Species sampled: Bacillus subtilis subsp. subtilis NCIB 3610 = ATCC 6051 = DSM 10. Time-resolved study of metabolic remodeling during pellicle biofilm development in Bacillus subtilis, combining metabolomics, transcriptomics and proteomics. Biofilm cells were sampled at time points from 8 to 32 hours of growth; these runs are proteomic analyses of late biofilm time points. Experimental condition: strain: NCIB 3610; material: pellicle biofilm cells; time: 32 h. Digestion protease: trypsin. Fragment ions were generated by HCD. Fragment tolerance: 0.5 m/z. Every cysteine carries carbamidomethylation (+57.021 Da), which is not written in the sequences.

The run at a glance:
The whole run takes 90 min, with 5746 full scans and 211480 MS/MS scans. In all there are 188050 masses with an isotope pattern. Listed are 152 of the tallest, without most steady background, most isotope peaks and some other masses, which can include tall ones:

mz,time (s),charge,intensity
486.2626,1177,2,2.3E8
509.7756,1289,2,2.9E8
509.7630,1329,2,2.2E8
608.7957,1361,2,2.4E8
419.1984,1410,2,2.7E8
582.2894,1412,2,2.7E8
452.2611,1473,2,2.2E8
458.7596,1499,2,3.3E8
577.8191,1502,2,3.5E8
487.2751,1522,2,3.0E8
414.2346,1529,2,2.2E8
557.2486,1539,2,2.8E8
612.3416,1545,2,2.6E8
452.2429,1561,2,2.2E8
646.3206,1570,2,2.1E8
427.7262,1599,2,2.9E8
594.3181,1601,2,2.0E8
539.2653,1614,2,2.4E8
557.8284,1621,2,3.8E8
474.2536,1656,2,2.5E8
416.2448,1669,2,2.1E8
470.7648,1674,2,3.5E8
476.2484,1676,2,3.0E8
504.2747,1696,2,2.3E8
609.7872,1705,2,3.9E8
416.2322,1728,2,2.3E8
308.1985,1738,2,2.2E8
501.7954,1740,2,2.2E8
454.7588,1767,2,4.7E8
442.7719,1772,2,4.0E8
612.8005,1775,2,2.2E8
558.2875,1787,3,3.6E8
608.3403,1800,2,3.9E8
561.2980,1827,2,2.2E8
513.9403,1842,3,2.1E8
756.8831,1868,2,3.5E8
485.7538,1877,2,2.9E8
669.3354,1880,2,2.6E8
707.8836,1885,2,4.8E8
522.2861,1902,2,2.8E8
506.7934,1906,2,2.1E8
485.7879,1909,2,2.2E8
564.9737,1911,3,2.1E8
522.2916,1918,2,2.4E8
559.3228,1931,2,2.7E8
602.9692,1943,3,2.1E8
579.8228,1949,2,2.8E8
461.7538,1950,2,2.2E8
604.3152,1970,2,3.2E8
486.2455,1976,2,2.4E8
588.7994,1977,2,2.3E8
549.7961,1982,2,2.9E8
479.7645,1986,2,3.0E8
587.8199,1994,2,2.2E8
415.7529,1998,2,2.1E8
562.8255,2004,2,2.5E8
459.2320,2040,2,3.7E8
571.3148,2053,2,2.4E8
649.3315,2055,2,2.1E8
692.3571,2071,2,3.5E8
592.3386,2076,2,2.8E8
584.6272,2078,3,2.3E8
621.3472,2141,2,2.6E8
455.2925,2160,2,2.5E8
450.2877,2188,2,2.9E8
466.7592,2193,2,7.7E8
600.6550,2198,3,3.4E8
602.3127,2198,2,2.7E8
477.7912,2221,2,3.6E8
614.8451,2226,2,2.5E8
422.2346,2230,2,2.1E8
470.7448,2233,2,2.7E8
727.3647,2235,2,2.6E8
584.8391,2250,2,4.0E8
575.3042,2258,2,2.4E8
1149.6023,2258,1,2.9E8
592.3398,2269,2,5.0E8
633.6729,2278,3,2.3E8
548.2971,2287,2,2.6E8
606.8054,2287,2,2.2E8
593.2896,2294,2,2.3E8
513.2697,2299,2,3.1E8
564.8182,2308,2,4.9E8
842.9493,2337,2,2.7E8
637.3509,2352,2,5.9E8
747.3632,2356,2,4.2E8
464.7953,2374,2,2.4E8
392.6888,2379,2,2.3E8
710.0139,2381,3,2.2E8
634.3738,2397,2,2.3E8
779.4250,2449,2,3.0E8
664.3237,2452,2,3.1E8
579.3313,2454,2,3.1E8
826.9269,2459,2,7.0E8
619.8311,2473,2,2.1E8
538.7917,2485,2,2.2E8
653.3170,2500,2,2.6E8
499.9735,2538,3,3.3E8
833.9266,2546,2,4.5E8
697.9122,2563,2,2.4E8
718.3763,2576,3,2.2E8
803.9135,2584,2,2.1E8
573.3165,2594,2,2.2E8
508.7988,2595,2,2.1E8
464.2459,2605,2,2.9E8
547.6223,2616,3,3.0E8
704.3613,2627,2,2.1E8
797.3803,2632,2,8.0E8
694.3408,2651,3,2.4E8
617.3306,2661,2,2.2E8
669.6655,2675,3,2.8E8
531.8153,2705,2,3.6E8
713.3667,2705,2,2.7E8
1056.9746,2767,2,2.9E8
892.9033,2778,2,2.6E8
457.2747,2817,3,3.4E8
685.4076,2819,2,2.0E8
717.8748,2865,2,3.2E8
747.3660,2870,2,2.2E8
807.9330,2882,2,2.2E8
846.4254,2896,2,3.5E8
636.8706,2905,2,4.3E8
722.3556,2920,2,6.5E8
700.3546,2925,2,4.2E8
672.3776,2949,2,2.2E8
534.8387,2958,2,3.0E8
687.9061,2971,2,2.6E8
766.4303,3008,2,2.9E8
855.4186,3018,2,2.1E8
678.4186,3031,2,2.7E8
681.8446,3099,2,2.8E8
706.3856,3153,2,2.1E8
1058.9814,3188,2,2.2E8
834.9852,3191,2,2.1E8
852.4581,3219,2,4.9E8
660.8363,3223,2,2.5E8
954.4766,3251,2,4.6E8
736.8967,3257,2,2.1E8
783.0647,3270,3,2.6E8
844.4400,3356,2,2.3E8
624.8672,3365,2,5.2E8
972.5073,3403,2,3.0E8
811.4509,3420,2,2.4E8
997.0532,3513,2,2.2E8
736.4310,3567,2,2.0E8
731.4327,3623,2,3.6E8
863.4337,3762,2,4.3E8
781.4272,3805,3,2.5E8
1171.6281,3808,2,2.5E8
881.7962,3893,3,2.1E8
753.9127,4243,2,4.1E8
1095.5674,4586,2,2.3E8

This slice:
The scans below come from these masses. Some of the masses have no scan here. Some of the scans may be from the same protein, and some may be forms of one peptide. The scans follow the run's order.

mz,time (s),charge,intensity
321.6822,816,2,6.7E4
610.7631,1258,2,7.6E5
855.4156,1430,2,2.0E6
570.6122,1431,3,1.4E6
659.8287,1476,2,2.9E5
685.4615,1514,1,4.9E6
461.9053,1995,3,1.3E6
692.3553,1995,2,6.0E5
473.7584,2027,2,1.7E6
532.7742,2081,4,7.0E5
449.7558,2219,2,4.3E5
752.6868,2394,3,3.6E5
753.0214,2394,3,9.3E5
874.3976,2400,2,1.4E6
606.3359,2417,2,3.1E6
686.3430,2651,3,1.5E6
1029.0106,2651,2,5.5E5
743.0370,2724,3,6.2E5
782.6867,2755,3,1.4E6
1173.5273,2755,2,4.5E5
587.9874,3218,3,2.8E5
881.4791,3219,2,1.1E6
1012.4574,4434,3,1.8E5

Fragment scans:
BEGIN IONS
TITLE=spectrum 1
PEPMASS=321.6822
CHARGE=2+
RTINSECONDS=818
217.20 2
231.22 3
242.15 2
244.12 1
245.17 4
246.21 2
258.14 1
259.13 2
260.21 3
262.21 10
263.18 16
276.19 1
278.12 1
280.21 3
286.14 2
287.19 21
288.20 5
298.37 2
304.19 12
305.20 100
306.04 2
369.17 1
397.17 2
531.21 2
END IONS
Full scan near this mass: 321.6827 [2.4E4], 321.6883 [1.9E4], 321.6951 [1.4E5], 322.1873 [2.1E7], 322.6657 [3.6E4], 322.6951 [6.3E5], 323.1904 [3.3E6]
First choice: no peptide assigned

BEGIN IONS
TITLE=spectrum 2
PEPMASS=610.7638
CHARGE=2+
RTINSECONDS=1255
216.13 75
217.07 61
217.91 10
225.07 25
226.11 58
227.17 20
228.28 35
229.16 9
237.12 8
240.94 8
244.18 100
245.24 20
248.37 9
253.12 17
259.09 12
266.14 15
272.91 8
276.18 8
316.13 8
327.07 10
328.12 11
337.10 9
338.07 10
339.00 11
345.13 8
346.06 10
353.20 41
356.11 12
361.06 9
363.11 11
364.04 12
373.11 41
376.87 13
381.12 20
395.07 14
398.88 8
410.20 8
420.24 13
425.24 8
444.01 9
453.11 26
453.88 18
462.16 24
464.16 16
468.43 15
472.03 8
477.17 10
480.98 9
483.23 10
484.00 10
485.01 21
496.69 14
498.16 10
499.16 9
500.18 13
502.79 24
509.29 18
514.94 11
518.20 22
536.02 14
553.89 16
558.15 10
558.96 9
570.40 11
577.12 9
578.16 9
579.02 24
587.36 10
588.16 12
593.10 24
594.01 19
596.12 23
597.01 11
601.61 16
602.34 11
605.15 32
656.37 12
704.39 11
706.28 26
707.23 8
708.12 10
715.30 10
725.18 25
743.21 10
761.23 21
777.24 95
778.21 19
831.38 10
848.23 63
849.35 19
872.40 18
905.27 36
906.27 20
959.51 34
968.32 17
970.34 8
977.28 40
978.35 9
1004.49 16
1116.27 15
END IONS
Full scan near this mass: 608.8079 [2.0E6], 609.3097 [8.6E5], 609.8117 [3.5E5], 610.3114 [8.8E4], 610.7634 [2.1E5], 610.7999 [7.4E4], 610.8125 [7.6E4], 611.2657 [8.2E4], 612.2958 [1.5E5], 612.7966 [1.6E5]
First choice: NEESGVSHQFS
Chance of being right: 99%
Labelled peaks: 216.13 a2, 226.11 b2-H2O, 244.18 b2, 253.12 y2, 345.13 a3, 356.11 b3-NH3, 373.11 b3, 381.12 y3, 518.20 y4, 601.61 precursor-H2O 2+, 605.15 y5, 704.39 y6, 761.23 y7, 848.23 y8, 849.35 y8 isotope, 968.32 b9, 977.28 y9, 978.35 y9 isotope

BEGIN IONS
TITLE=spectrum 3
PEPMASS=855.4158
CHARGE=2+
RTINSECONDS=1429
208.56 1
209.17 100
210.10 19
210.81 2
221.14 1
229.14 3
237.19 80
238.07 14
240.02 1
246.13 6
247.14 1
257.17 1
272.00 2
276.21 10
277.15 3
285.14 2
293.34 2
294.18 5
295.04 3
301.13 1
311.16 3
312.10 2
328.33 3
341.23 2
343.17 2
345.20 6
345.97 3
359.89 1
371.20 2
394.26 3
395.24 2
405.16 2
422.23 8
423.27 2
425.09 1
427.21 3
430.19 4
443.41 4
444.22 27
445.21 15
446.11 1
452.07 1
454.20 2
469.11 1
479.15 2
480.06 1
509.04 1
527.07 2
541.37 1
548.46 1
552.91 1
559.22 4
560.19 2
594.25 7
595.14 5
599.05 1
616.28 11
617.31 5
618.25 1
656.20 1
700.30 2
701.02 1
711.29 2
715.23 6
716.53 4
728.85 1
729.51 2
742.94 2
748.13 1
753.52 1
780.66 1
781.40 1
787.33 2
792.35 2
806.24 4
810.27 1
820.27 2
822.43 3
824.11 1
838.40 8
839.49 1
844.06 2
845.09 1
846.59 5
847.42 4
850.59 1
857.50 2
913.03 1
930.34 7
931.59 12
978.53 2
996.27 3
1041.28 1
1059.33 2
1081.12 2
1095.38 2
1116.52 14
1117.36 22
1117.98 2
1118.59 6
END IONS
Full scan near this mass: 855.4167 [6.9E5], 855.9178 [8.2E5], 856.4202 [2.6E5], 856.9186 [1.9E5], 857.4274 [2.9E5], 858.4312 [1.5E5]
First choice: HVGQGDGESQVGDVVAR
Chance of being right: 99%
Labelled peaks: 209.17 a2, 229.14 y2-NH3, 237.19 b2, 246.13 y2, 276.21 b3-H2O, 294.18 b3, 345.20 y3, 394.26 a4, 422.23 b4, 423.27 b4 isotope, 427.21 y4-NH3, 444.22 y4, 559.22 y5, 594.25 b6, 616.28 y6, 617.31 y6 isotope, 1116.52 y11

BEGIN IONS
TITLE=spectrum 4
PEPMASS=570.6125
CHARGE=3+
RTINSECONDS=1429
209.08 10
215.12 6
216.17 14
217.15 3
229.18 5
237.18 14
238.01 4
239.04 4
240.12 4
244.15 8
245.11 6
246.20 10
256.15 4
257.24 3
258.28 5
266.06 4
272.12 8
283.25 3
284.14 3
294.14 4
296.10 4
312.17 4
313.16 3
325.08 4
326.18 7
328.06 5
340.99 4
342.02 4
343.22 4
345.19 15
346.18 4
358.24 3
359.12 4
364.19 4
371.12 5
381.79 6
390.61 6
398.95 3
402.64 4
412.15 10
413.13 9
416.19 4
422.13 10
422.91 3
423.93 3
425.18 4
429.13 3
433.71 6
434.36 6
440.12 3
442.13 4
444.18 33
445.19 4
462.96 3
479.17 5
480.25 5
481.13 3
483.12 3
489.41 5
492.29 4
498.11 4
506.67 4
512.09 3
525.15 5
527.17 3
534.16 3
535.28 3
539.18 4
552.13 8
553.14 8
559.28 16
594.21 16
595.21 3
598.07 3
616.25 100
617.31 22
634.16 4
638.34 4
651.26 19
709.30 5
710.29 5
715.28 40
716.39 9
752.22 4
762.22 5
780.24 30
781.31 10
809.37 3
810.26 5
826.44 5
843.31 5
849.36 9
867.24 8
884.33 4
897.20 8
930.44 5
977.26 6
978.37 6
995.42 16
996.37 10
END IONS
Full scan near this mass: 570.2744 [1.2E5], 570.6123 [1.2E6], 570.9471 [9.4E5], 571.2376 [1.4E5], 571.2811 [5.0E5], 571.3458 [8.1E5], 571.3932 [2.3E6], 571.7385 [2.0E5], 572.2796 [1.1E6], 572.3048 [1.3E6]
The same neutral mass as scan 3, at another charge and at about the same time. The peaks in common include that scan's b3, b4, b6, y2, y3, y4, y5 and y6.
First choice: HVGQGDGESQVGDVVAR
Chance of being right: 99%
Labelled peaks: 209.08 a2, 237.18 b2, 246.20 y2, 266.06 a3, 294.14 b3, 345.19 y3, 422.13 b4, 444.18 y4, 445.19 y4 isotope, 479.17 b5, 559.28 y5, 594.21 b6, 595.21 b6 isotope, 616.25 y6, 617.31 y6 isotope, 651.26 b7, 715.28 y7, 716.39 y7 isotope, 780.24 b8, 781.31 b8 isotope, 867.24 b9, 930.44 y9, 995.42 b10, 996.37 b10 isotope

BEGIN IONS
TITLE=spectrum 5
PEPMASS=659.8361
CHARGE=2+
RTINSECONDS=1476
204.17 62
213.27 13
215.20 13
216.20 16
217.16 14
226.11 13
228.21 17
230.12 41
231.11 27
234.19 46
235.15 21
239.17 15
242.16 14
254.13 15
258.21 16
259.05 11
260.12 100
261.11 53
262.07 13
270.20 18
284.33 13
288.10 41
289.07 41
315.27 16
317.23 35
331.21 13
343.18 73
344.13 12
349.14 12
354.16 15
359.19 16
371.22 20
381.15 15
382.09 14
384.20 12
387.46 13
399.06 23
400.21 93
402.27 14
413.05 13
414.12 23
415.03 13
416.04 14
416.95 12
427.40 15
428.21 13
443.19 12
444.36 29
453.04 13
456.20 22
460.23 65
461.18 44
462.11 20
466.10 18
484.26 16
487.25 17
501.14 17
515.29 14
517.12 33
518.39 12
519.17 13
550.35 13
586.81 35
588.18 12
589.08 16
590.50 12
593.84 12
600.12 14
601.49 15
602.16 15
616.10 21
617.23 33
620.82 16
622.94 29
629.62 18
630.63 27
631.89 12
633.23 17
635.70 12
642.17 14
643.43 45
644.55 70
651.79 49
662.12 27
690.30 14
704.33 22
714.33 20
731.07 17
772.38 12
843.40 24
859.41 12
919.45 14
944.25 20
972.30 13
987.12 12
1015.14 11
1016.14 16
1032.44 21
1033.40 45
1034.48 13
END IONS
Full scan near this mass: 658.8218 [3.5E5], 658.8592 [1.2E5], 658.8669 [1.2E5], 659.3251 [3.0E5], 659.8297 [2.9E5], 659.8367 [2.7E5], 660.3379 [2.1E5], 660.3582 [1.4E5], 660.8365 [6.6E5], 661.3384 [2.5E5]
First choice: TWNDITKPESK
Chance of being right: 65%
Labelled peaks: 234.19 y2, 260.12 a2, 270.20 b2-H2O, 288.10 b2, 384.20 b3-H2O, 402.27 b3, 460.23 y4, 517.12 b4, 586.81 b10 2+, 588.18 y5, 714.33 b6-NH3, 859.41 b7

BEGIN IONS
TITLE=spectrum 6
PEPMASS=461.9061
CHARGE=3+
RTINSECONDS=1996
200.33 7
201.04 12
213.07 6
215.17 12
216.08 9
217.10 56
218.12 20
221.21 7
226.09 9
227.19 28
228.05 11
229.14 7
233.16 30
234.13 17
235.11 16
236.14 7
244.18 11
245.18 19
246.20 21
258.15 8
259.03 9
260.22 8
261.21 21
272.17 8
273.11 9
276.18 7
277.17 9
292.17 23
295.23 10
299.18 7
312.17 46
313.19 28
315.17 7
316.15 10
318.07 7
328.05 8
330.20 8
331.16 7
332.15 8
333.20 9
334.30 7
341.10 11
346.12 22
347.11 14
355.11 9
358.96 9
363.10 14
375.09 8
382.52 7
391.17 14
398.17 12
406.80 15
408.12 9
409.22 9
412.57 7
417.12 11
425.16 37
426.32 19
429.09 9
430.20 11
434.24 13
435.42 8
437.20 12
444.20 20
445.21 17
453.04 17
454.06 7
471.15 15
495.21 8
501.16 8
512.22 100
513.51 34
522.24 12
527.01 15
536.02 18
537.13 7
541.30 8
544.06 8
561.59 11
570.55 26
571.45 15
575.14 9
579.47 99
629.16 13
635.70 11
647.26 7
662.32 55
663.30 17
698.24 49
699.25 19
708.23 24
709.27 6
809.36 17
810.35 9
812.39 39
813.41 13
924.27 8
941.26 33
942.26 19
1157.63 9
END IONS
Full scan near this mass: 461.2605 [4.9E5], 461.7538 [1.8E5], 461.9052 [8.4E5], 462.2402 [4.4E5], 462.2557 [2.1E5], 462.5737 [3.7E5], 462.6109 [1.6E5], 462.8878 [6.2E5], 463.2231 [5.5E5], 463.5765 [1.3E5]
First choice: LISEENWSLHR
Chance of being right: 99%
Labelled peaks: 213.07 y3 2+, 227.19 b2, 312.17 y2, 406.80 y6 2+, 425.16 y3, 471.15 y7 2+ or b8-H2O 2+, 495.21 y4-NH3, 512.22 y4, 536.02 y8 2+, 579.47 y9 2+, 635.70 y10 2+, 698.24 y5, 699.25 y5 isotope, 812.39 y6, 813.41 y6 isotope, 924.27 y7-NH3, 941.26 y7, 942.26 y7 isotope, 1157.63 y9

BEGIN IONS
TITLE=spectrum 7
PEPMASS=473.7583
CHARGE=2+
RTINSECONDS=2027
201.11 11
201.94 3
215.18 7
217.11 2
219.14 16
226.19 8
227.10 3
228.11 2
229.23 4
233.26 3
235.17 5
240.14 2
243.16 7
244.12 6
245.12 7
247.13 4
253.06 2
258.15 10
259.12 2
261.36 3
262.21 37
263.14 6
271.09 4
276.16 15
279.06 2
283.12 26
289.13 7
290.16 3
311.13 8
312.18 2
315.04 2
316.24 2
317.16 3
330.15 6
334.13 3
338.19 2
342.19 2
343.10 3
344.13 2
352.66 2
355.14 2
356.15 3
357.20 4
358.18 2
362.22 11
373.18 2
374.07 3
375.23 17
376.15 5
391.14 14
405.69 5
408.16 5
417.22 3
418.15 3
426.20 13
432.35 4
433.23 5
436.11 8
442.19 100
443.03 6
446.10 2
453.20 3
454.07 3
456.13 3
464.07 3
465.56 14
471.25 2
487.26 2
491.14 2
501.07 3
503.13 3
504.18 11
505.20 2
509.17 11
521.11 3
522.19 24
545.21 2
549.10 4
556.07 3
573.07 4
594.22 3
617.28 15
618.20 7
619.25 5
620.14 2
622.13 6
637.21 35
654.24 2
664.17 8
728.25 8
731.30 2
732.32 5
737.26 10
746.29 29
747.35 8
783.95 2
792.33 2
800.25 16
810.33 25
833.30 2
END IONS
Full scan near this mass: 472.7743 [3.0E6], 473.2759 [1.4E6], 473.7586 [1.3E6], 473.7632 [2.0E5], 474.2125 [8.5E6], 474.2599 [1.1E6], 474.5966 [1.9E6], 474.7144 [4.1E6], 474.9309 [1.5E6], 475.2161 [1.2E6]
First choice: SLELIDEK
Chance of being right: 99%
Labelled peaks: 201.11 b2, 258.15 y2-H2O, 276.16 y2, 330.15 b3, 391.14 y3, 504.18 y4, 505.20 y4 isotope, 617.28 y5, 618.20 y5 isotope, 746.29 y6, 747.35 y6 isotope, 800.25 b7

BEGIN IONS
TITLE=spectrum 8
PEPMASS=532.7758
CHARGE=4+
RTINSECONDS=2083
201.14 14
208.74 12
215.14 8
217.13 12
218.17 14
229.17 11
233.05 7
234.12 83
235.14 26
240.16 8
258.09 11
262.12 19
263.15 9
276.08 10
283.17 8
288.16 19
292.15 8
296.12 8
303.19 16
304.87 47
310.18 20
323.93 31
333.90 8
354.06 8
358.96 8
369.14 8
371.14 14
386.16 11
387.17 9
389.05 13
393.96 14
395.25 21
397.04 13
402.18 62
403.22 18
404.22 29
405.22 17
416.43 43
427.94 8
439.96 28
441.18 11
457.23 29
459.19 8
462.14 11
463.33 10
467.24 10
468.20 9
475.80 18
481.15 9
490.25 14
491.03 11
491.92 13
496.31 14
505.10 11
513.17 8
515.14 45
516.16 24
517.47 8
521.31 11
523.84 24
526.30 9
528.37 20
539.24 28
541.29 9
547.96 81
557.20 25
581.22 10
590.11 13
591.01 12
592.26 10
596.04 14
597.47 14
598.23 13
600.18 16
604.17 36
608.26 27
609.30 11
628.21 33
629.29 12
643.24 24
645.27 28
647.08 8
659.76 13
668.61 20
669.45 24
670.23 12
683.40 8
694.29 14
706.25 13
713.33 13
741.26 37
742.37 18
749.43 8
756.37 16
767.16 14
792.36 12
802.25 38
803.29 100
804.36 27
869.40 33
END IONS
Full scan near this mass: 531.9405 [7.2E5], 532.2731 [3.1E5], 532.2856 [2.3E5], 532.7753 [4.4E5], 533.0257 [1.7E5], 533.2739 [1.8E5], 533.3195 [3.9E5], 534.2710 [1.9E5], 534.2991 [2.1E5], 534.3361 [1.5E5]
First choice: ERDNIIHTDIEFNDIRK
Chance of being right: 99%
Labelled peaks: 201.14 b3 2+, 258.09 a2 or b4 2+, 303.19 y2, 490.25 b8 2+, 515.14 b4, 547.96 b9 2+, 604.17 b10 2+, 628.21 b5, 629.29 b5 isotope, 645.27 y5, 694.29 y11 2+, 741.26 b6, 792.36 y6

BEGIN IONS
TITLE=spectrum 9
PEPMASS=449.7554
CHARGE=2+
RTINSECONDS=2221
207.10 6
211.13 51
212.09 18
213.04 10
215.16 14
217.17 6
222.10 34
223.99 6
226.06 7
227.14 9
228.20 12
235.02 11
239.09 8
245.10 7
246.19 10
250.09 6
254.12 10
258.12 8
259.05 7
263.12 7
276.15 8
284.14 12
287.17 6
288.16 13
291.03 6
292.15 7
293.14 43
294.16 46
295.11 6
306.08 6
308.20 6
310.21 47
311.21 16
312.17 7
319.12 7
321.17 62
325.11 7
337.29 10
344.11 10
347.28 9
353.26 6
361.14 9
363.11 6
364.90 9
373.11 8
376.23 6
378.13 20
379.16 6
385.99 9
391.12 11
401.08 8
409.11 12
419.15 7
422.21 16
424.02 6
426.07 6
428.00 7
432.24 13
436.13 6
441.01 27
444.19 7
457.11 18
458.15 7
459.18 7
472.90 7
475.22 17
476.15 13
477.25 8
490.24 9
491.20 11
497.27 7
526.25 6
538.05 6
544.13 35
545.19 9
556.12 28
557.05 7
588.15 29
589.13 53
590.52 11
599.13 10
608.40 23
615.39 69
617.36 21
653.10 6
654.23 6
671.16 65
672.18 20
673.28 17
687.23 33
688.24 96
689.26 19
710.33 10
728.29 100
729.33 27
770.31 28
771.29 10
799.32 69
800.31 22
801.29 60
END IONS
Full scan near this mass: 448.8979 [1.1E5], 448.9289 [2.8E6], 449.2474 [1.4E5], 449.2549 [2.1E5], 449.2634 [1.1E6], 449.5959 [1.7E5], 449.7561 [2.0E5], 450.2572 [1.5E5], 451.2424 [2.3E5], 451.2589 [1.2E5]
First choice: VALASFYK
Chance of being right: 99%
Labelled peaks: 284.14 b3, 292.15 y2-H2O, 310.21 y2, 457.11 y3, 458.15 y3 isotope, 526.25 y4-H2O, 544.13 y4, 545.19 y4 isotope, 589.13 b6, 615.39 y5, 728.29 y6, 729.33 y6 isotope, 799.32 y7, 800.31 y7 isotope

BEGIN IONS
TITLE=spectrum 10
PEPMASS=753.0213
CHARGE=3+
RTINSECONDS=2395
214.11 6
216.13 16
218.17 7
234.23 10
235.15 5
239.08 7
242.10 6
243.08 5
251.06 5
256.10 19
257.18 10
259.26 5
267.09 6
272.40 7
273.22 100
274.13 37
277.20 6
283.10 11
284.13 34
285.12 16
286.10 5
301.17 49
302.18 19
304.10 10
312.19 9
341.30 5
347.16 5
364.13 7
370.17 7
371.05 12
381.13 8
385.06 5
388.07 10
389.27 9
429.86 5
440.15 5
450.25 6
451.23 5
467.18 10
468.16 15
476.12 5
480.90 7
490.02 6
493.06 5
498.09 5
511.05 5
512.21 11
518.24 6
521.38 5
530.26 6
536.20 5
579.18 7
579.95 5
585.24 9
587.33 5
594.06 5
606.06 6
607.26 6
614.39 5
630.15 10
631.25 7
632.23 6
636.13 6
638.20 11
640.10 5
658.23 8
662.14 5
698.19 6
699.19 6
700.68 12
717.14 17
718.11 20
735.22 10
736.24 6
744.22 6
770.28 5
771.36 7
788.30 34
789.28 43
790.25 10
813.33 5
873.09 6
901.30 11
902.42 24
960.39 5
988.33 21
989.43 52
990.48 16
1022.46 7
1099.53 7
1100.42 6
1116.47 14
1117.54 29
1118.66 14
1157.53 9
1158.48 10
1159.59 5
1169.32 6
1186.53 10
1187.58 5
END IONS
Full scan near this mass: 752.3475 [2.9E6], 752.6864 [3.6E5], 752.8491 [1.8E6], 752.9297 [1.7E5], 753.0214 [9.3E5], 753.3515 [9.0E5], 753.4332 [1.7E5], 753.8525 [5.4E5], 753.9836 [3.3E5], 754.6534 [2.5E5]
First choice: SQNDSGHFLISEENWSLHR as its M+1 isotope
Chance of being right: 40%
Labelled peaks: 216.13 b2, 312.19 y2, 512.21 y4, 1099.53 b10, 1157.53 y9, 1186.53 b11, 1187.58 b11 isotope

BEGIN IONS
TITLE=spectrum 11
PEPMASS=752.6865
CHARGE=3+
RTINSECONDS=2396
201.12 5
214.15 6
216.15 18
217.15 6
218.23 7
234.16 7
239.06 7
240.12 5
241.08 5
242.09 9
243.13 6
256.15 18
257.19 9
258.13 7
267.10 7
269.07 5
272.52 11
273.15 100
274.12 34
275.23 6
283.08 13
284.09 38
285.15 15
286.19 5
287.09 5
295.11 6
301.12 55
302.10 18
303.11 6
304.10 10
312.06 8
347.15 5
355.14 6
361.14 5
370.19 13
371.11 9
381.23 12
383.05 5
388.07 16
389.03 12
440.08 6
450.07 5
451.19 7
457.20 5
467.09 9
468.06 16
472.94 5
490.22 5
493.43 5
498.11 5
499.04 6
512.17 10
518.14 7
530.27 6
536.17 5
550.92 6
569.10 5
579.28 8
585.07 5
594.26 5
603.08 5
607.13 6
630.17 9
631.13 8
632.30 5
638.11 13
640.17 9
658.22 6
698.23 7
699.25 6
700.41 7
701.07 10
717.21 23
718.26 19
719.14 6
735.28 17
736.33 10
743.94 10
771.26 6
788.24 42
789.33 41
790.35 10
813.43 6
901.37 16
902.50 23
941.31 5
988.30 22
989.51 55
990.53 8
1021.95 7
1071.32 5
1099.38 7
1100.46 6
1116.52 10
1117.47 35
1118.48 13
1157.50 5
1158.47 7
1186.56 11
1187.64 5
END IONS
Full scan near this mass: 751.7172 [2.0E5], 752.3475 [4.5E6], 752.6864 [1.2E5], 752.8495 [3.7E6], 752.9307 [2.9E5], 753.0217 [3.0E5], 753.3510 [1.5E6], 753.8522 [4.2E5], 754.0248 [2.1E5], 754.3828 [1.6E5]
Relative to scan 6, the neutral mass is about 872.34 Da heavier. Recurring here: scan 6's y4, y7, y9 and y9 2+. Moved by the same mass: scan 6's b2 to 1099.38 (b10 here).
First choice: SQNDSGHFLISEENWSLHR
Chance of being right: 90%
Labelled peaks: 216.15 b2, 512.17 y4, 579.28 y9 2+, 941.31 y7, 1099.38 b10, 1157.50 y9, 1186.56 b11, 1187.64 b11 isotope

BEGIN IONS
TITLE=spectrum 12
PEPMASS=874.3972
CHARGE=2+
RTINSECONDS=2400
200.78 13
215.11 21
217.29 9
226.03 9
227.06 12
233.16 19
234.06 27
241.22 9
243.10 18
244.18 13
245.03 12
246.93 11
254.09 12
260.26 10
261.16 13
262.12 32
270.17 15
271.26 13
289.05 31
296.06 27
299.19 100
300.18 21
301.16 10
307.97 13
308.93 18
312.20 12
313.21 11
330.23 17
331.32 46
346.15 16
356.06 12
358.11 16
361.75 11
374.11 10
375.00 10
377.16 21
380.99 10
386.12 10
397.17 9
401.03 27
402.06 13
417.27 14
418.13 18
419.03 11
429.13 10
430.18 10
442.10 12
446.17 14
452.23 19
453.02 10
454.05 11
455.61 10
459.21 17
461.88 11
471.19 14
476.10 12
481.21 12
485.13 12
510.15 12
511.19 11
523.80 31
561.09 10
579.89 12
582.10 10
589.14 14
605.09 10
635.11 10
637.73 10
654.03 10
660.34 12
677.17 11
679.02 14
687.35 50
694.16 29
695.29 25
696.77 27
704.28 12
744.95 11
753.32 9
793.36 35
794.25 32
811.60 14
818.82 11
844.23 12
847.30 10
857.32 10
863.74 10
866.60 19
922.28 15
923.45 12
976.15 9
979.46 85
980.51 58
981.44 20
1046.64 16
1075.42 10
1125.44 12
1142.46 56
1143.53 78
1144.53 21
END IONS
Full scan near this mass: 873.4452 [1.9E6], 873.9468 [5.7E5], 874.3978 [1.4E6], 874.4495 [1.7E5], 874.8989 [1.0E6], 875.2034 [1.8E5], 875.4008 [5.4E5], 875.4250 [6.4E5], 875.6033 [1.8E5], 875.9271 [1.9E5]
First choice: ANLFCYGEVNQYNR
Chance of being right: 99%
Labelled peaks: 289.05 y2, 299.19 b3, 429.13 b4-NH3, 446.17 b4, 452.23 y3, 461.88 y7 2+, 589.14 b5-NH3, 793.36 y6, 979.46 y8, 980.51 y8 isotope, 1125.44 y9-NH3, 1142.46 y9

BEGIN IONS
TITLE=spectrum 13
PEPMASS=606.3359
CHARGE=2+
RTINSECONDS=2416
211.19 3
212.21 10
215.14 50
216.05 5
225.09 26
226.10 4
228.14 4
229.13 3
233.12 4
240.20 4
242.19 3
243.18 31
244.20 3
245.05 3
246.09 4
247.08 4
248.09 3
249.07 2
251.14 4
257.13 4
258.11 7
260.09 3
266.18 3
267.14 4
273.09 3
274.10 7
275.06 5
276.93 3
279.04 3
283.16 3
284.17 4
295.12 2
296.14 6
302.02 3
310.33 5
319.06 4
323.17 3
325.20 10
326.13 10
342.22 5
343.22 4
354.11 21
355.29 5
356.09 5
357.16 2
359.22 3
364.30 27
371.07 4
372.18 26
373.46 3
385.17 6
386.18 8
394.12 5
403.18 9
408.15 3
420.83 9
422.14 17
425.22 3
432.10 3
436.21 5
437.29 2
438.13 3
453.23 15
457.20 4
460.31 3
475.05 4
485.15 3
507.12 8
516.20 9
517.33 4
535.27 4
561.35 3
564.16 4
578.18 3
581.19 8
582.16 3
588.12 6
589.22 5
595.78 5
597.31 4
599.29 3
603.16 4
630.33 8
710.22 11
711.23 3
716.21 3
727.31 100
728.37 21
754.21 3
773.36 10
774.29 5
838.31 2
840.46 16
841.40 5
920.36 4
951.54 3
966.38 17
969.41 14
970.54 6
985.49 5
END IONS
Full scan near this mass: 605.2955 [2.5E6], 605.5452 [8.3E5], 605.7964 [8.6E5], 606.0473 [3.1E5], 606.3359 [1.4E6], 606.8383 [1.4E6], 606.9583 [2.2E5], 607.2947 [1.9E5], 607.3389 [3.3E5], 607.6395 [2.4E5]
First choice: ELELPNLQQK
Chance of being right: 99%
Labelled peaks: 215.14 a2, 225.09 b2-H2O, 243.18 b2, 257.13 y2-H2O, 258.11 y2-NH3, 354.11 b3-H2O, 355.29 b3-H2O isotope, 364.30 y6 2+, 372.18 b3, 385.17 y3-H2O, 386.18 y3-NH3, 403.18 y3, 420.83 y7 2+, 457.20 a4, 516.20 y4, 630.33 y5, 727.31 y6, 728.37 y6 isotope, 840.46 y7, 841.40 y7 isotope, 969.41 y8, 970.54 y8 isotope

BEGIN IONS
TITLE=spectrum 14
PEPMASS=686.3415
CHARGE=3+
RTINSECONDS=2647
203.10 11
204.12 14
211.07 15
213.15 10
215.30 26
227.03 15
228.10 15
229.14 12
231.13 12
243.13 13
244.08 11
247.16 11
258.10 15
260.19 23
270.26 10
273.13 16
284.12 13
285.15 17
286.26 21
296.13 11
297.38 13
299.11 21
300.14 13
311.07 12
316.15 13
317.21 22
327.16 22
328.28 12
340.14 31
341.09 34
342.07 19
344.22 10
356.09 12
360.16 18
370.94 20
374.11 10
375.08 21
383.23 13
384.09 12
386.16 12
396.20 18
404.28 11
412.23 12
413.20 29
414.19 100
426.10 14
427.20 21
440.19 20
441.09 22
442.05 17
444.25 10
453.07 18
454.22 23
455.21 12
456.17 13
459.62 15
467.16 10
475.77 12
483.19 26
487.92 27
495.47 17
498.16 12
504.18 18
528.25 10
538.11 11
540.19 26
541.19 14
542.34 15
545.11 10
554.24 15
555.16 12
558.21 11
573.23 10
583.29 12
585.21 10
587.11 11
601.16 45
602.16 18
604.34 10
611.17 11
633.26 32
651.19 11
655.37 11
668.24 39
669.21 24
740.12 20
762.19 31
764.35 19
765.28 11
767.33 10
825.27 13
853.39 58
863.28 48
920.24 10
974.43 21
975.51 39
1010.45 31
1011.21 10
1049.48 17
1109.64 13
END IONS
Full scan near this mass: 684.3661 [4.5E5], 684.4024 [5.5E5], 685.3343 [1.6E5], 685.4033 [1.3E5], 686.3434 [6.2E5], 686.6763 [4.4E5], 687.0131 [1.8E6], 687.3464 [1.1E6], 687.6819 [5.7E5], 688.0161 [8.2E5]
First choice: NAMSGKPSFYPIYPEDLK
Chance of being right: 98%
Labelled peaks: 260.19 y2, 299.11 b3-H2O, 317.21 b3, 375.08 y3, 504.18 y4, 542.34 b10 2+, 601.16 y5, 602.16 y5 isotope, 668.24 b7-H2O, 764.35 y6, 765.28 y6 isotope, 920.24 b9, 974.43 y8

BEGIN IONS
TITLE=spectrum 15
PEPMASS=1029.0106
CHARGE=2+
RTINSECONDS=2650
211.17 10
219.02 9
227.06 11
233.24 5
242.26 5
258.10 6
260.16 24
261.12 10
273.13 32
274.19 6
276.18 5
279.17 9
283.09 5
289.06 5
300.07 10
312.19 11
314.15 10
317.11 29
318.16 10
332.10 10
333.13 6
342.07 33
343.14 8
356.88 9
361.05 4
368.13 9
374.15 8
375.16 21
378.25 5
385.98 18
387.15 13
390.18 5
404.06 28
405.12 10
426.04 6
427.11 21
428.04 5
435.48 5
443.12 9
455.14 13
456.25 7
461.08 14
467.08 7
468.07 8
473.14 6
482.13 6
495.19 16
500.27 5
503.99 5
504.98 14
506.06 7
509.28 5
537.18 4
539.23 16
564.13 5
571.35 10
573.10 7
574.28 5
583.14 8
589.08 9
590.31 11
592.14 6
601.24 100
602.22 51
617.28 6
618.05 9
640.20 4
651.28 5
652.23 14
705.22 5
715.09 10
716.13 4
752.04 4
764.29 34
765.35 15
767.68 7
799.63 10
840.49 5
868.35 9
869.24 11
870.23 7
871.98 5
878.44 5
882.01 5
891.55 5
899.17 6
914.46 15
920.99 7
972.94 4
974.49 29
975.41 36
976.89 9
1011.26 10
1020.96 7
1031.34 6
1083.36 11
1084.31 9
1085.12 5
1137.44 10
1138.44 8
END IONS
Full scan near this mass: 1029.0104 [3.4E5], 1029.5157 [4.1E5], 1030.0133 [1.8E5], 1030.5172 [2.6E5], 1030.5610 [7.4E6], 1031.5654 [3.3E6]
The same neutral mass as scan 14, at another charge and at about the same time. Recurring here: that scan's b3, y2, y3, y5, y6 and y8.
First choice: NAMSGKPSFYPIYPEDLK
Chance of being right: 99%
Labelled peaks: 260.16 y2, 289.06 a3, 300.07 b3-NH3, 317.11 b3, 375.16 y3, 385.98 b4-H2O, 404.06 b4, 405.12 b4 isotope, 443.12 b5-H2O, 461.08 b5, 583.14 y5-H2O, 589.08 b6, 601.24 y5, 602.22 y5 isotope, 764.29 y6, 765.35 y6 isotope, 974.49 y8, 1083.36 b10, 1084.31 b10 isotope, 1137.44 y9, 1138.44 y9 isotope

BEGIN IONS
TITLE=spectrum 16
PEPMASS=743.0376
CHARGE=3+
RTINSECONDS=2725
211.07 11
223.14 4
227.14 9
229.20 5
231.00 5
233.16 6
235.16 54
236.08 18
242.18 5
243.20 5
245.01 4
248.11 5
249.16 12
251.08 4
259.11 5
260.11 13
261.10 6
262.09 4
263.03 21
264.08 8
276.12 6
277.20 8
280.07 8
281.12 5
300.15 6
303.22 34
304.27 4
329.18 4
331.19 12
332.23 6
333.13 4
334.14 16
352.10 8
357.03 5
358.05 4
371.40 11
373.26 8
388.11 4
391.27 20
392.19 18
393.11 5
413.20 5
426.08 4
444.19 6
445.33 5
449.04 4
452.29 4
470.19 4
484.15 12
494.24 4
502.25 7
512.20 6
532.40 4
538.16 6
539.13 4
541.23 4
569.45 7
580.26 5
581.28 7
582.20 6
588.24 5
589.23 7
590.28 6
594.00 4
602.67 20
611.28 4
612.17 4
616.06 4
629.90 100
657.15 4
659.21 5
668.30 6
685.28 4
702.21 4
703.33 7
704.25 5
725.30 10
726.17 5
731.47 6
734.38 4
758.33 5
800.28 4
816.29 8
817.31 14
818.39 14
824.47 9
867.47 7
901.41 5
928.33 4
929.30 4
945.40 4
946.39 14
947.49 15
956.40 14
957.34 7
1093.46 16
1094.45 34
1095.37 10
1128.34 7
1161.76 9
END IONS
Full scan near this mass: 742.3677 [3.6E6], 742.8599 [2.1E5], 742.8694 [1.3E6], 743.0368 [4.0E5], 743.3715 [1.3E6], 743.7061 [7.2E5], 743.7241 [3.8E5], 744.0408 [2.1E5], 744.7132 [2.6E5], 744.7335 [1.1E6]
First choice: TSYIDYPEPPYGLEIADKR
Chance of being right: 95%
Labelled peaks: 303.22 y2, 334.14 b3-H2O, 352.10 b3, 580.26 b5, 629.90 y11 2+, 725.30 b6-H2O, 726.17 b6-H2O isotope, 731.47 y6, 824.47 y14 2+, 901.41 y8, 1161.76 y10

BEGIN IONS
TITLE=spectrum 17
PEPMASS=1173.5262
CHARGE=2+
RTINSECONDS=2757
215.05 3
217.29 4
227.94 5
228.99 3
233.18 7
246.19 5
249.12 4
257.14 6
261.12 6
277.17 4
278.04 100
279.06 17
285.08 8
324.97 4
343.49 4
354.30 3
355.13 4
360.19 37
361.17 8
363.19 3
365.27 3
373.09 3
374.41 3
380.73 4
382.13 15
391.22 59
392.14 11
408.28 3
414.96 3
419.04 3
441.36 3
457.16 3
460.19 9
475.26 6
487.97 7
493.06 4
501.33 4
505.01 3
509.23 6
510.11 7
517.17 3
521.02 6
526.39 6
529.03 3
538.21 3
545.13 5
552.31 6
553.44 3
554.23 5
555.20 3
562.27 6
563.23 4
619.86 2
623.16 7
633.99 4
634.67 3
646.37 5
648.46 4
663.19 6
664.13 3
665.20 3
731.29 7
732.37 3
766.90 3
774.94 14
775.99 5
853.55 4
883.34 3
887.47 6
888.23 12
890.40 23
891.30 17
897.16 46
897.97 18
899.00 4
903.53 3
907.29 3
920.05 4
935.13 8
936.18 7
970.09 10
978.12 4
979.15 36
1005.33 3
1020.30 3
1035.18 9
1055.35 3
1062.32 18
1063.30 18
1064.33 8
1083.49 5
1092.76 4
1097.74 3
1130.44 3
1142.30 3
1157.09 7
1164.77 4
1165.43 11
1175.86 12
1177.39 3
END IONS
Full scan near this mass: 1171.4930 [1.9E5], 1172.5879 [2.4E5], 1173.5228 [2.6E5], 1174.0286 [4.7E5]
First choice: YNIYPFHFSDGDNLTSDNAR
Chance of being right: 99%
Labelled peaks: 246.19 y2, 261.12 b2-NH3, 278.04 b2, 360.19 y3, 361.17 y3 isotope, 363.19 a3, 373.09 b3-H2O, 391.22 b3, 392.14 b3 isotope, 457.16 y4-H2O, 475.26 y4, 554.23 b4, 562.27 y5, 663.19 y6, 664.13 y6 isotope, 774.94 y14 2+, 890.40 y8, 897.16 y16 2+, 1005.33 y9, 1035.18 y18 2+, 1062.32 y10, 1165.43 precursor-NH3 2+, 1177.39 y11

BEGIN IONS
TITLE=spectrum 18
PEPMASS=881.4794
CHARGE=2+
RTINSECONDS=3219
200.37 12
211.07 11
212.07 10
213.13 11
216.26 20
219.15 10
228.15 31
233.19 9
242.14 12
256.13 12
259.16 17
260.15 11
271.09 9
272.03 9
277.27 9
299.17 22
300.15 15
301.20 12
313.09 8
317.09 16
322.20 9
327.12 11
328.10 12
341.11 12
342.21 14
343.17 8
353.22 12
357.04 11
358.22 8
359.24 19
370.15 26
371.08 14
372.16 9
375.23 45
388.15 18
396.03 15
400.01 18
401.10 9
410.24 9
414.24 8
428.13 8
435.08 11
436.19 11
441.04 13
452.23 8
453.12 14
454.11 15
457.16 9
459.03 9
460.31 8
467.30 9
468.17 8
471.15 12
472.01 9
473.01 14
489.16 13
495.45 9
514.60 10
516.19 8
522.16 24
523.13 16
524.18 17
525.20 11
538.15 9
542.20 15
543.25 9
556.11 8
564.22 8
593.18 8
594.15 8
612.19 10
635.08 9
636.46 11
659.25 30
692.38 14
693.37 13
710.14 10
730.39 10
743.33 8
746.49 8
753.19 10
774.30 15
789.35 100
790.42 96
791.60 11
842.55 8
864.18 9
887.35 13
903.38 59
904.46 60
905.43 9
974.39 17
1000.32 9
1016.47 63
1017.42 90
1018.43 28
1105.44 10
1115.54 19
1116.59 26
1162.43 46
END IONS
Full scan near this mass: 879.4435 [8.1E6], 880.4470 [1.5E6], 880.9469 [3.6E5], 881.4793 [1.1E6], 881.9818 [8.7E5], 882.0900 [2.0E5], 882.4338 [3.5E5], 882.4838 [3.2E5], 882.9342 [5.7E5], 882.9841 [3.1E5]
First choice: TASQTASVLNPGLSLFR
Chance of being right: 99%
Labelled peaks: 322.20 y2, 370.15 b4-H2O, 388.15 b4, 435.08 y3, 471.15 b5-H2O, 489.16 b5, 522.16 y4, 542.20 b6-H2O, 692.38 y6, 789.35 y7, 903.38 y8, 1016.47 y9, 1115.54 y10

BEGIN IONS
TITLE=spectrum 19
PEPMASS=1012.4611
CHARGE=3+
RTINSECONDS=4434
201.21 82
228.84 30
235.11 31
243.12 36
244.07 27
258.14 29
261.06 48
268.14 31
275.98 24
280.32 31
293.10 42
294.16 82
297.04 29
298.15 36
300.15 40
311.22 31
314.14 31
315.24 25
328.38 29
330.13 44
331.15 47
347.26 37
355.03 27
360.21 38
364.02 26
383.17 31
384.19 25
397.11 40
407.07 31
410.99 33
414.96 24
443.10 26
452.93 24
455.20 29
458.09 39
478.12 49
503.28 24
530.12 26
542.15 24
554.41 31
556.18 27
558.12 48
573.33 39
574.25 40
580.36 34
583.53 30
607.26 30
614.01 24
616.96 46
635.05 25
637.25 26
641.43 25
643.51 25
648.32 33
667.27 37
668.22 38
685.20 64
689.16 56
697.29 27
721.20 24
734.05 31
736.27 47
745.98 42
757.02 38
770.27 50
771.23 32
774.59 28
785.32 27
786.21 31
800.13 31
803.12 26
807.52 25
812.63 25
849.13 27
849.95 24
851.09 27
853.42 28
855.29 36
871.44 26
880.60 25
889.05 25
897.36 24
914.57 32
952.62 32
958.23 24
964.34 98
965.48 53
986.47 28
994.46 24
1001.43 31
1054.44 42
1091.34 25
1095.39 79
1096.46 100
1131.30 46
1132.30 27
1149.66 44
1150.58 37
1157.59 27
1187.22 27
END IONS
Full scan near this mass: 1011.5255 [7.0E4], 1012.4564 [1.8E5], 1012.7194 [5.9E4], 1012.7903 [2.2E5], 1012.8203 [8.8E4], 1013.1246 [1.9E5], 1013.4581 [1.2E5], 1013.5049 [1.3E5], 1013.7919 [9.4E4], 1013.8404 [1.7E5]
First choice: GQGAGDQAGEDYYEAEVSLMDLEEALFK
Chance of being right: 90%
Labelled peaks: 243.12 b3, 275.98 y2-H2O, 294.16 y2, 297.04 b4-NH3, 314.14 b4, 407.07 y3, 478.12 y4, 607.26 y5, 614.01 b7, 685.20 b8, 721.20 b14 2+, 736.27 y6, 757.02 b15 2+, 849.13 y7, 914.57 b18 2+, 964.34 y8, 965.48 y8 isotope, 986.47 b11, 1095.39 y9

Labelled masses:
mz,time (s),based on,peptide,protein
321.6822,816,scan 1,unknown,-
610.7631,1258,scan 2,NEESGVSHQFS,yhbH
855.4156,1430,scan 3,HVGQGDGESQVGDVVAR,yhbH
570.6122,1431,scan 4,HVGQGDGESQVGDVVAR,yhbH
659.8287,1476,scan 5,TWNDITKPESK (uncertain),"yhbH, if the peptide is right"
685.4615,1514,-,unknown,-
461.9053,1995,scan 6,LISEENWSLHR,yhbH
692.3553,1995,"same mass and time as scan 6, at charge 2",LISEENWSLHR,yhbH
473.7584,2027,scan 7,SLELIDEK,yhbH
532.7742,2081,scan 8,ERDNIIHTDIEFNDIRK,yhbH
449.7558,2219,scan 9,VALASFYK,ytlQ
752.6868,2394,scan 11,SQNDSGHFLISEENWSLHR,yhbH
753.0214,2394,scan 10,SQNDSGHFLISEENWSLHR as its M+1 isotope (only a guess),"yhbH, if the peptide is right"
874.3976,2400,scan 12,ANLFCYGEVNQYNR,yhbH
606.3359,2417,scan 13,ELELPNLQQK,yhbH
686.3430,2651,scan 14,NAMSGKPSFYPIYPEDLK,yhbH
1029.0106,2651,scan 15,NAMSGKPSFYPIYPEDLK,yhbH
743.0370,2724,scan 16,TSYIDYPEPPYGLEIADKR,ytlQ
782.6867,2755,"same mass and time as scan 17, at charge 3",YNIYPFHFSDGDNLTSDNAR,yhbH
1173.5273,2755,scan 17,YNIYPFHFSDGDNLTSDNAR,yhbH
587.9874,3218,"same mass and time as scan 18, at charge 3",TASQTASVLNPGLSLFR,ytlQ
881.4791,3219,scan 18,TASQTASVLNPGLSLFR,ytlQ
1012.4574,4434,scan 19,GQGAGDQAGEDYYEAEVSLMDLEEALFK,yhbH

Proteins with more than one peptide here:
- Scans 2, 3, 4, 6, 7, 8, 11, 12, 13, 14, 15, 17 and 19: 11 peptides of Stress response UPF0229 protein YhbH (yhbH, P45742). These scans cover residues 2-20, 80-96, 108-162, 182-199, 288-295, 301-320, 332-345 and 382-392 of its 392 residues. Scans 5 and 10 may belong here too.
- Scans 9, 16 and 18: 3 peptides of Uncharacterized protein YtlQ (ytlQ, O34471). These scans cover residues 99-106, 201-217 and 243-261 of its 304 residues.